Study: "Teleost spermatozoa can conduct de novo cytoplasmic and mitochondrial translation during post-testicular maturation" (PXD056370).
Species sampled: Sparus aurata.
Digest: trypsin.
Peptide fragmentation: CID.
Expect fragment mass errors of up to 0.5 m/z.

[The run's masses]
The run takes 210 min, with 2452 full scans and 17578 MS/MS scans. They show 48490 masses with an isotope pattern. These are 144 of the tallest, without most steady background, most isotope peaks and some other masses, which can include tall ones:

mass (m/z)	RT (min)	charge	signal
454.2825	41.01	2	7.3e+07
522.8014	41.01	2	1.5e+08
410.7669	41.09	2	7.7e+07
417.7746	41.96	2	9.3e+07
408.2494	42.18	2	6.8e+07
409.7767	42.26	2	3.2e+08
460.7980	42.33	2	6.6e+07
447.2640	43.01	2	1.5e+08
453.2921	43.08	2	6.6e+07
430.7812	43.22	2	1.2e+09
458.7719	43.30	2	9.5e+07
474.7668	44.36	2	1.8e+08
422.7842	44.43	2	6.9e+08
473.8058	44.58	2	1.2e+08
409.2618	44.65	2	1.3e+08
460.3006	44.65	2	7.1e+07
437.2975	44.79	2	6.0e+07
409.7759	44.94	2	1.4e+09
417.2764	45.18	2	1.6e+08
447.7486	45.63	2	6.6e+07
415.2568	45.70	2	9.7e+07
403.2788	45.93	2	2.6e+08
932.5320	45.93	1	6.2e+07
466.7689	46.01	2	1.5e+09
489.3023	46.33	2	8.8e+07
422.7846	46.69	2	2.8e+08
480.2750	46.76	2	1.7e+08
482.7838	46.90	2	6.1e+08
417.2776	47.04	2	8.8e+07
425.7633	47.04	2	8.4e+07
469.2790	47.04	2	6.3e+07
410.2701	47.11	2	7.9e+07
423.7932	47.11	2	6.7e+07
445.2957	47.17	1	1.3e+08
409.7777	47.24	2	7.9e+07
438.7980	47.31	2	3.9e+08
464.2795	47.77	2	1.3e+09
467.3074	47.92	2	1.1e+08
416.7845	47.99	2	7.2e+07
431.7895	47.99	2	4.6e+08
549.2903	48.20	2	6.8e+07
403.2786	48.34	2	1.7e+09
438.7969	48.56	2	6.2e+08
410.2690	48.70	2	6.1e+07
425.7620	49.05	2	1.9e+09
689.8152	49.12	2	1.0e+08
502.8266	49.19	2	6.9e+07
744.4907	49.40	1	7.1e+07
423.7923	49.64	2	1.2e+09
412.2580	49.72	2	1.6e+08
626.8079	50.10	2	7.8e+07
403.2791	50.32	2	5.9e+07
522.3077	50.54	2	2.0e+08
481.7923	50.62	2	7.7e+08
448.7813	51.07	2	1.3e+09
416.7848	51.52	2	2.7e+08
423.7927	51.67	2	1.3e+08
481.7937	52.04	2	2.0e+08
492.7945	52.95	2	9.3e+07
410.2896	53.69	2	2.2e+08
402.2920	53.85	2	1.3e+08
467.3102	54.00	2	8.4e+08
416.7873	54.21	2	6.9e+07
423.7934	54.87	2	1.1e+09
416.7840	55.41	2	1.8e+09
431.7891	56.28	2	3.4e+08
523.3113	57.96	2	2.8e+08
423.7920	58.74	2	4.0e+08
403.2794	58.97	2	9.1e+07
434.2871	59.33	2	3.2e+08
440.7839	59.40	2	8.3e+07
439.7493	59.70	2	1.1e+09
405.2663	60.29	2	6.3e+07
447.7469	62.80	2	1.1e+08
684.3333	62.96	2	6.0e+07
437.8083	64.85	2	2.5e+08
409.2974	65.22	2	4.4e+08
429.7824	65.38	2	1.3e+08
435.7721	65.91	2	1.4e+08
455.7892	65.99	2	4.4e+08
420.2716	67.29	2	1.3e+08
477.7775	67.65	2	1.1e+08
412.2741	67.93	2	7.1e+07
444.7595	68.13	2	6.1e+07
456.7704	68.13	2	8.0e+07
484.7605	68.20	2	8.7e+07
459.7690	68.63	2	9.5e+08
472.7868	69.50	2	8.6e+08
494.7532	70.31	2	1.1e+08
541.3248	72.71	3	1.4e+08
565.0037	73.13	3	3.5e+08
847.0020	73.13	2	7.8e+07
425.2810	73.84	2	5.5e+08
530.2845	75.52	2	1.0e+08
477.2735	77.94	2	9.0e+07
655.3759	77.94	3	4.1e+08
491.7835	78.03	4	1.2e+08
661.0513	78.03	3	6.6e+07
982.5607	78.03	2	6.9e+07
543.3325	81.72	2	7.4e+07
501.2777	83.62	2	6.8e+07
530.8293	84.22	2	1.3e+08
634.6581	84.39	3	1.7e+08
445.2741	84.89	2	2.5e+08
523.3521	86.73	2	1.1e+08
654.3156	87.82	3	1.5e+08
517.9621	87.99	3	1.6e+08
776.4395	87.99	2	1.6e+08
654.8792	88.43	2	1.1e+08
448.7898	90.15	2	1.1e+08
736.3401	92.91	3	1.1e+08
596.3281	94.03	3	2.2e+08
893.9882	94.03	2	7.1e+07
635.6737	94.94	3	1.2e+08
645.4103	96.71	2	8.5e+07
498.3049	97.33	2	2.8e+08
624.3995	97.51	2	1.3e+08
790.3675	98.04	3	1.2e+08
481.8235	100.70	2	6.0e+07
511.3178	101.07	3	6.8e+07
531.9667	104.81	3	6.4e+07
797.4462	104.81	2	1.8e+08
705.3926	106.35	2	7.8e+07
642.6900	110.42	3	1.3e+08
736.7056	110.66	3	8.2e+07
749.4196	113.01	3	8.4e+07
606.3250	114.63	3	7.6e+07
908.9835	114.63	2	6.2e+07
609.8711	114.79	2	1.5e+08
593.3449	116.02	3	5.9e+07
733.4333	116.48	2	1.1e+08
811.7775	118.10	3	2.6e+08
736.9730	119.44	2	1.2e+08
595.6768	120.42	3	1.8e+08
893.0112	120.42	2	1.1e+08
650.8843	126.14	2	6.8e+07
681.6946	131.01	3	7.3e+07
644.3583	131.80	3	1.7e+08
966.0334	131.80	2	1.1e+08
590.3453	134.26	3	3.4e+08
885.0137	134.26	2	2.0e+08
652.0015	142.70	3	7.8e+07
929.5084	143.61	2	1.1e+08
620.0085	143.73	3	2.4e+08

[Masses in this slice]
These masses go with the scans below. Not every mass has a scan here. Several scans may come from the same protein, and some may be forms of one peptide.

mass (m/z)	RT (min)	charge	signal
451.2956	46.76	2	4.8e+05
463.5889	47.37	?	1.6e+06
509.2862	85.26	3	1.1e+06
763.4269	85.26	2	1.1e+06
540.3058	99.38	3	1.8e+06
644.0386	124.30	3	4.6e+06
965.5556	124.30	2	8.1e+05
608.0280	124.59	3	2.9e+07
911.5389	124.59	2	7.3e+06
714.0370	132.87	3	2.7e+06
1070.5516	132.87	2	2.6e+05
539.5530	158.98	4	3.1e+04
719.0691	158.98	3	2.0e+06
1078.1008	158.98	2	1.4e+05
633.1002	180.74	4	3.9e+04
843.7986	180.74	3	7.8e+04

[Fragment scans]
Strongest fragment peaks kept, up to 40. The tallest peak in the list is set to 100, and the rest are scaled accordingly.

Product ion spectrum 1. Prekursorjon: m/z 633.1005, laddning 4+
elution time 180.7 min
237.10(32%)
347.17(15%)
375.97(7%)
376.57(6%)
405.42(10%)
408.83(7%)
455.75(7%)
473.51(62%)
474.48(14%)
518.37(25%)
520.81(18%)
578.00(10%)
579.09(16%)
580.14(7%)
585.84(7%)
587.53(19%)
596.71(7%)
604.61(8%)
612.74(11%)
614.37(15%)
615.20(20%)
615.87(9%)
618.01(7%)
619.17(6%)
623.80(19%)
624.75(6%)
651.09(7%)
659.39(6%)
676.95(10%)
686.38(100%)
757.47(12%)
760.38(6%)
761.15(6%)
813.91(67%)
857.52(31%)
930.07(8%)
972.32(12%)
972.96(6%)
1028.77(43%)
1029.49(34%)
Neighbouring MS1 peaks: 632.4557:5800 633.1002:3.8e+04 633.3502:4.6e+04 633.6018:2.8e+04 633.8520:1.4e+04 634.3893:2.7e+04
Possible peptides:
  (tmt)-GDLNPAIDFLDLLSDDIPK(tmt) | 0.60
Protein: Radial spoke head protein 9 homolog (RSPH9, A0A671WX49), if the peptide is right
Interpreted peaks: 473.51 y2; 237.10 y2(2+); 408.83 y5(2+); 757.47 b12(2+); 813.91 b13(2+); 857.52 b14(2+); 972.32 b16(2+); 1028.77 b17(2+); 578.00 b9-H2O(2+); 474.48 y2+i

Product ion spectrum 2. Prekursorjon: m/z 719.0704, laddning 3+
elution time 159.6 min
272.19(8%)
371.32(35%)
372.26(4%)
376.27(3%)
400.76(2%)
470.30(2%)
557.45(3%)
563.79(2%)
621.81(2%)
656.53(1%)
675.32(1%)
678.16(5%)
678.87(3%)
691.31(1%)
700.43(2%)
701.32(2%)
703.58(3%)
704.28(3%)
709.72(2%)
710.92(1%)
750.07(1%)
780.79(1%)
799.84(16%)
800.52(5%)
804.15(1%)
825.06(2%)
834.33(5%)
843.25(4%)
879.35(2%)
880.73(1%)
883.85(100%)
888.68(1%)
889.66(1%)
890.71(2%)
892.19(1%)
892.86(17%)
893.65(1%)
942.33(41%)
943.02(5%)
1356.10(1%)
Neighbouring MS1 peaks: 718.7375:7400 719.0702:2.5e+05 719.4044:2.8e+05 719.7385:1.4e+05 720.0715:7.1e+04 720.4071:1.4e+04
Possible peptides:
  (tmt)-LAVMIQQIDEEVSVVPR | 0.90
Protein: Radial spoke head protein 9 homolog (RSPH9, A0A671WX49)
Interpreted peaks: 272.19 y2; 371.32 y3; 557.45 y5; 621.81 b9(2+); 799.84 b12(2+); 892.86 b14(2+); 942.33 b15(2+); 883.85 b14-H2O(2+); 372.26 y3+i

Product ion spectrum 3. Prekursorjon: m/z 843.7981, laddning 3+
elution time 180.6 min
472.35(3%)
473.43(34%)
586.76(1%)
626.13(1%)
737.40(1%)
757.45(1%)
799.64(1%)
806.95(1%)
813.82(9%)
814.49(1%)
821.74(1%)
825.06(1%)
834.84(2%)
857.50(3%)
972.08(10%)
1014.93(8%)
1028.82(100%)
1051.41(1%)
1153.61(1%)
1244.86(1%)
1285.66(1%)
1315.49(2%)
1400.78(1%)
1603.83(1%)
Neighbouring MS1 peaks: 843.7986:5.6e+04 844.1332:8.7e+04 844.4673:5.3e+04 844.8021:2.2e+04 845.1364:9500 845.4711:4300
Possible peptides:
  (tmt)-GDLNPAIDFLDLLSDDIPK(tmt) | 0.60
Protein: Radial spoke head protein 9 homolog (RSPH9, A0A671WX49), if the peptide is right
Interpreted peaks: 473.43 y2; 1244.86 y9; 1400.78 b11; 813.82 b13(2+); 857.50 b14(2+); 972.08 b16(2+); 1028.82 b17(2+)

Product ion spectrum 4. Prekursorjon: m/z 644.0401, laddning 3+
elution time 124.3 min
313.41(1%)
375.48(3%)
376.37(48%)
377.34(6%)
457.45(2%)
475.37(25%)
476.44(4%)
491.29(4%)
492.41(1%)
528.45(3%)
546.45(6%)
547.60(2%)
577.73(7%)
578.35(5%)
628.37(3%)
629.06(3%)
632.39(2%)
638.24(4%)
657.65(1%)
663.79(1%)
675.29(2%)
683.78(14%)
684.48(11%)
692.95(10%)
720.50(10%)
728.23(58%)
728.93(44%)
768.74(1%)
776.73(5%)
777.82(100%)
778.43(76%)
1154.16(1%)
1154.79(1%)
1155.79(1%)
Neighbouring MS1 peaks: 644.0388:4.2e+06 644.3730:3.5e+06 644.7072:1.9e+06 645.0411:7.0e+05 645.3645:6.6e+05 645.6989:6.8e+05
Possible peptides:
  (tmt)-IC(cam)PVDQLVTEAVK(tmt) | 0.90
Protein: Enoyl-CoA hydratase, mitochondrial (ECH, M9P050)
Interpreted peaks: 376.37 y1; 475.37 y2; 546.45 y3; 1154.79 b8; 628.37 b9(2+); 692.95 b10(2+); 728.23 b11(2+); 777.82 b12(2+); 457.45 y2-H2O; 683.78 b10-H2O(2+); 638.24 parent-H2O(3+); 377.34 y1+i; 476.44 y2+i; 547.60 y3+i

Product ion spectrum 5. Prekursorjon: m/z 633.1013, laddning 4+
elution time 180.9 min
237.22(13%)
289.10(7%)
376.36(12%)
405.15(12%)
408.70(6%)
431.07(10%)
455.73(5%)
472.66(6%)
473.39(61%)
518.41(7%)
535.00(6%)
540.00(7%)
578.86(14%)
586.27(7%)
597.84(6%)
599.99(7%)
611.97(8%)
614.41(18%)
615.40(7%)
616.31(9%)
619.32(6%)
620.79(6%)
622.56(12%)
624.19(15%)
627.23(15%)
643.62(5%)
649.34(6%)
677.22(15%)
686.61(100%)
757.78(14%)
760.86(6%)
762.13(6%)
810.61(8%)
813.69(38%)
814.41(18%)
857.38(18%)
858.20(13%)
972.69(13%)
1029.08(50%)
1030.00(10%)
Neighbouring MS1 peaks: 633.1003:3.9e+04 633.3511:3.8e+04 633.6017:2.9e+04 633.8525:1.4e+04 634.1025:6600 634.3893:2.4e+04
Possible peptides:
  (tmt)-GDLNPAIDFLDLLSDDIPK(tmt) | 0.90
Protein: Radial spoke head protein 9 homolog (RSPH9, A0A671WX49)
Interpreted peaks: 376.36 y1; 473.39 y2; 237.22 y2(2+); 586.27 y3; 408.70 y5(2+); 810.61 y12(2+); 643.62 b10(2+); 757.78 b12(2+); 813.69 b13(2+); 857.38 b14(2+); 972.69 b16(2+); 1029.08 b17(2+)

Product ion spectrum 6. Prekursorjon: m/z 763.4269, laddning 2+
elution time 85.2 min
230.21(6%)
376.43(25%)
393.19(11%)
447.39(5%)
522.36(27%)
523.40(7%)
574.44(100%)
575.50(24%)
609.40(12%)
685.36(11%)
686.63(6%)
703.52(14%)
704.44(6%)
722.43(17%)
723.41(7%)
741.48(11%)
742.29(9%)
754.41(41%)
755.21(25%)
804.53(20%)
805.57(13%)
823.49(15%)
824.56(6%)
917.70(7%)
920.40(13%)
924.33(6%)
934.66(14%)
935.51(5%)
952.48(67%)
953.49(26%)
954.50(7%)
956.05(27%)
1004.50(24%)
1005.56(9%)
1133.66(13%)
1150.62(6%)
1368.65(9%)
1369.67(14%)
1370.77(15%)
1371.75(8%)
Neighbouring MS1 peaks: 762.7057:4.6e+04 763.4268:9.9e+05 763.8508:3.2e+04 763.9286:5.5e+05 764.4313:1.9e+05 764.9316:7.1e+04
Possible peptides:
  (tmt)-YESLTEPTK(tmt) | 0.99
Protein: Heat shock protein 90, alpha (cytosolic), class B member 1 (HSP90AB1, A0A671UEE4)
Interpreted peaks: 376.43 y1; 574.44 y3; 703.52 y4; 804.53 y5; 917.70 y6; 1004.50 y7; 1133.66 y8; 393.19 b1; 522.36 b2; 609.40 b3; 722.43 b4; 823.49 b5; 952.48 b6; 1150.62 b8; 685.36 y4-H2O; 934.66 b6-H2O; 754.41 parent-H2O(2+); 523.40 b2+i; 575.50 y3+i; 723.41 b4+i; 805.57 y5+i; 824.56 b5+i; 935.51 b6-H2O+i; 953.49 b6+i; 1005.56 y7+i

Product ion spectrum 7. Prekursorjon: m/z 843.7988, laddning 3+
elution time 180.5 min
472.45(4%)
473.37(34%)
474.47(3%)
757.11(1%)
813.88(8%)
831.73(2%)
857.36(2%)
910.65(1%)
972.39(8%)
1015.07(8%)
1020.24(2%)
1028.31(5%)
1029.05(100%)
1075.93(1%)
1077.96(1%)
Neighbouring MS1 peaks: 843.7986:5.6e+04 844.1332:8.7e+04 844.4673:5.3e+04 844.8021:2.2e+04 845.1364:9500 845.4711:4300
Same neutral mass as scan 5, in a different charge state and at about the same time. Recurring here: that scan's b13(2+), b16(2+), b17(2+) and y2.
Possible peptides:
  (tmt)-GDLNPAIDFLDLLSDDIPK(tmt) | 0.60
Protein: Radial spoke head protein 9 homolog (RSPH9, A0A671WX49), if the peptide is right
Interpreted peaks: 473.37 y2; 813.88 b13(2+); 972.39 b16(2+); 1029.05 b17(2+); 1020.24 b17-H2O(2+); 474.47 y2+i

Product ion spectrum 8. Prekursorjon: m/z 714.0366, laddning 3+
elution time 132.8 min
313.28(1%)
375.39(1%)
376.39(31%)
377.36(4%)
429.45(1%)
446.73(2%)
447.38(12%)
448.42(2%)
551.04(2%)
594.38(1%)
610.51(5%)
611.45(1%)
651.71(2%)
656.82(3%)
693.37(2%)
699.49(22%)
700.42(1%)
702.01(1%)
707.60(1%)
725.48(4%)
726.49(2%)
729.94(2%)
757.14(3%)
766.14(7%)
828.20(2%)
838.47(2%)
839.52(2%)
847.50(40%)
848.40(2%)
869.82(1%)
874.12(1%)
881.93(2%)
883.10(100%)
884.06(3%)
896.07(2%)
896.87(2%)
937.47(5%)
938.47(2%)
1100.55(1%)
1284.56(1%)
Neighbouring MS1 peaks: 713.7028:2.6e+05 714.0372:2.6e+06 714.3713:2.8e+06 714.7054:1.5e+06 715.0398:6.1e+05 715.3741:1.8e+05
Possible peptides:
  (tmt)-TTGFAMVYDSLDYAK(tmt) | 0.99
Protein: 40S ribosomal protein S24 (RPS24, A0A671XWY2)
Interpreted peaks: 376.39 y1; 447.38 y2; 610.51 y3; 725.48 y4; 937.47 b7; 766.14 b12(2+); 847.50 b13(2+); 883.10 b14(2+); 699.49 b11-H2O(2+); 757.14 b12-H2O(2+); 377.36 y1+i; 448.42 y2+i; 611.45 y3+i; 726.49 y4+i; 938.47 b7+i

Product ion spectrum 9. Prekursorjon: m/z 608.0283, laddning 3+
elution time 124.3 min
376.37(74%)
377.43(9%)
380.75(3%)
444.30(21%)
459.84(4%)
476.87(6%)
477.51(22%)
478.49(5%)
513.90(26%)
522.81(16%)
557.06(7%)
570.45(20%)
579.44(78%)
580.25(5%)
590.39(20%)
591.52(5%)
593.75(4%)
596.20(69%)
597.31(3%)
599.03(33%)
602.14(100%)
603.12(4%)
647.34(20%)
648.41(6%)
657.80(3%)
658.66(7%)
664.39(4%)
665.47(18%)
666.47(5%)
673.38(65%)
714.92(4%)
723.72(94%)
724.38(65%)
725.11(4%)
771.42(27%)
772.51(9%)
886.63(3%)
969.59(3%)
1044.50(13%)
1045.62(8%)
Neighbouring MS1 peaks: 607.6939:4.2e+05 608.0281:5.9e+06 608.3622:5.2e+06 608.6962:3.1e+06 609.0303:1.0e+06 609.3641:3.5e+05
Possible peptides:
  (tmt)-TLTLIDTGIGMTK(tmt) | 0.99
Protein: Heat shock protein 90, alpha (cytosolic), class B member 1 (HSP90AB1, A0A671UEE4)
Interpreted peaks: 376.37 y1; 477.51 y2; 665.47 y4; 444.30 b2; 658.66 b4; 771.42 b5; 886.63 b6; 1044.50 b8; 522.81 b8(2+); 579.44 b9(2+); 673.38 b11(2+); 723.72 b12(2+); 590.39 y3-H2O; 647.34 y4-H2O; 459.84 y7-H2O(2+); 969.59 b7-H2O; 513.90 b8-H2O(2+); 570.45 b9-H2O(2+); 599.03 b10-H2O(2+); 664.39 b11-H2O(2+); 714.92 b12-H2O(2+); 602.14 parent-H2O(3+); 377.43 y1+i; 478.49 y2+i; 591.52 y3-H2O+i; 666.47 y4+i; 772.51 b5+i; 1045.62 b8+i

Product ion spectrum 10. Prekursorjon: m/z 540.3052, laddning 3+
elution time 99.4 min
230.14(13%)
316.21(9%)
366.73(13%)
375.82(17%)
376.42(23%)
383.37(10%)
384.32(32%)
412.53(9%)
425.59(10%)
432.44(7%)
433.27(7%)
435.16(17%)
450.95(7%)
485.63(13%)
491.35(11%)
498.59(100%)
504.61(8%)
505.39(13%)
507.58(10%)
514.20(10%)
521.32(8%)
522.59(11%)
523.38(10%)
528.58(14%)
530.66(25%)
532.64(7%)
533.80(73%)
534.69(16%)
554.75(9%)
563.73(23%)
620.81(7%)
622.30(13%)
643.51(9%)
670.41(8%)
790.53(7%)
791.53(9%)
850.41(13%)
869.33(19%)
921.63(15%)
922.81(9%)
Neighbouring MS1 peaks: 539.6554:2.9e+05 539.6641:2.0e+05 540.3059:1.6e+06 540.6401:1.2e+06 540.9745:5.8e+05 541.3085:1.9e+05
Possible peptides:
  (tmt)-SIYYITGESK(tmt) | 0.45
Protein: Heat shock protein 90, alpha (cytosolic), class B member 1 (HSP90AB1, A0A671UEE4), if the peptide is right
Interpreted peaks: 375.82 y5(2+); 432.44 y6(2+); 869.33 b5; 435.16 b5(2+); 485.63 b6(2+); 622.30 b9(2+); 366.73 y5-H2O(2+); 504.61 y7-H2O(2+); 514.20 b7(2+) or y7(2+)

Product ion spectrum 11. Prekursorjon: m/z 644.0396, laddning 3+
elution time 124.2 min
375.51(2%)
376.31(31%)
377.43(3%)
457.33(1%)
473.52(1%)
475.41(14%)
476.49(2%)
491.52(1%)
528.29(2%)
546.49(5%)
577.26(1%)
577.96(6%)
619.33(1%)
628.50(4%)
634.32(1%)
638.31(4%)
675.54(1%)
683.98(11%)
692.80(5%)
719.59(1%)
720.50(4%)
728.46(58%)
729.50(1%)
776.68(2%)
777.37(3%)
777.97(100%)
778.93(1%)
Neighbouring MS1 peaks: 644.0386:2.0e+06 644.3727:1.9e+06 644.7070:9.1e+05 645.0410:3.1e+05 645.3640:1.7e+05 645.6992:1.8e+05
The same precursor as scan 4 and at about the same time. The peaks in common include that scan's b9(2+), b11(2+), b12(2+), y1, y2 and y3.
Possible peptides:
  (tmt)-IC(cam)PVDQLVTEAVK(tmt) | 0.90
Protein: Enoyl-CoA hydratase, mitochondrial (ECH, M9P050)
Interpreted peaks: 376.31 y1; 475.41 y2; 546.49 y3; 577.96 b8(2+); 628.50 b9(2+); 728.46 b11(2+); 777.97 b12(2+); 683.98 b10-H2O(2+); 638.31 parent-H2O(3+); 377.43 y1+i; 476.49 y2+i

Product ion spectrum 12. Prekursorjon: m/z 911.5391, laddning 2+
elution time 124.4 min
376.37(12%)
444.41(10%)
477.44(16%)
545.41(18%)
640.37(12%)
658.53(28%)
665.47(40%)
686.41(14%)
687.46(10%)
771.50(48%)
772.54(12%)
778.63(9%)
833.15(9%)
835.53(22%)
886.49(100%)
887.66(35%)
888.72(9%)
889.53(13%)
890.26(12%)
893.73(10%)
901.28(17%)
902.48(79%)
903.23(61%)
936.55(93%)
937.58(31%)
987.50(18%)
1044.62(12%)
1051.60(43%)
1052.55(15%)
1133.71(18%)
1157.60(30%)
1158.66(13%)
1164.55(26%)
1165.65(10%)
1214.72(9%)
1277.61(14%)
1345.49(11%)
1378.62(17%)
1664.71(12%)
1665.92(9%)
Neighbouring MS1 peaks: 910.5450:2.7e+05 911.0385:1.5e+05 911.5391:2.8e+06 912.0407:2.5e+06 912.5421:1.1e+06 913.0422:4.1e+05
The same neutral mass as scan 9, in a different charge state and at about the same time. The peaks in common include scan 9's b2, b4, b5, b6, b8, y1, y2 and y4.
Possible peptides:
  (tmt)-TLTLIDTGIGMTK(tmt) | 0.99
Protein: Heat shock protein 90, alpha (cytosolic), class B member 1 (HSP90AB1, A0A671UEE4)
Interpreted peaks: 376.37 y1; 477.44 y2; 665.47 y4; 778.63 y5; 835.53 y6; 936.55 y7; 1051.60 y8; 1164.55 y9; 1277.61 y10; 1378.62 y11; 444.41 b2; 545.41 b3; 658.53 b4; 771.50 b5; 886.49 b6; 987.50 b7; 1044.62 b8; 1157.60 b9; 1214.72 b10; 640.37 b4-H2O; 902.48 parent-H2O(2+); 772.54 b5+i; 887.66 b6+i; 937.58 y7+i; 1052.55 y8+i; 1158.66 b9+i; 1165.65 y9+i

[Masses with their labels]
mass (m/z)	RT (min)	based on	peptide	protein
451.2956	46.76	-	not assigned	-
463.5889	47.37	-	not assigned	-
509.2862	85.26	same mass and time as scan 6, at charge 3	(tmt)-YESLTEPTK(tmt)	HSP90AB1
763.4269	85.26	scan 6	(tmt)-YESLTEPTK(tmt)	HSP90AB1
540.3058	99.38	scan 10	(tmt)-SIYYITGESK(tmt) (only a guess)	HSP90AB1, if the peptide is right
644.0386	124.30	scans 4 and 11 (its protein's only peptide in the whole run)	(tmt)-IC(cam)PVDQLVTEAVK(tmt)	ECH (rests on one peptide)
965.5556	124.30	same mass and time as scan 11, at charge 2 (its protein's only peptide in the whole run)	(tmt)-IC(cam)PVDQLVTEAVK(tmt)	ECH (rests on one peptide)
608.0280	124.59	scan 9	(tmt)-TLTLIDTGIGMTK(tmt)	HSP90AB1
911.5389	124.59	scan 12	(tmt)-TLTLIDTGIGMTK(tmt)	HSP90AB1
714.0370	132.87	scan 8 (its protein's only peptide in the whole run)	(tmt)-TTGFAMVYDSLDYAK(tmt)	RPS24 (rests on one peptide)
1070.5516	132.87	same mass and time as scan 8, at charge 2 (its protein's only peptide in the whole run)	(tmt)-TTGFAMVYDSLDYAK(tmt)	RPS24 (rests on one peptide)
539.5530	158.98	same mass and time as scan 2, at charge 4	(tmt)-LAVMIQQIDEEVSVVPR	RSPH9
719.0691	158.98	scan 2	(tmt)-LAVMIQQIDEEVSVVPR	RSPH9
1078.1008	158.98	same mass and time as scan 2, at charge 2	(tmt)-LAVMIQQIDEEVSVVPR	RSPH9
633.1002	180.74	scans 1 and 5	(tmt)-GDLNPAIDFLDLLSDDIPK(tmt)	RSPH9
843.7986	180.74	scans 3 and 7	(tmt)-GDLNPAIDFLDLLSDDIPK(tmt) (uncertain)	RSPH9, if the peptide is right

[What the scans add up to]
- Scans 2 and 5: 2 peptides of Radial spoke head protein 9 homolog (RSPH9, A0A671WX49). These scans cover residues 138-154 and 203-221 of its 274 residues. Scans 1, 3 and 7 may belong here too.
- Scans 6, 9 and 12: 2 peptides of Heat shock protein 90, alpha (cytosolic), class B member 1 (HSP90AB1, A0A671UEE4). These scans cover residues 108-116 and 135-147 of its 782 residues. Scan 10 may belong here too.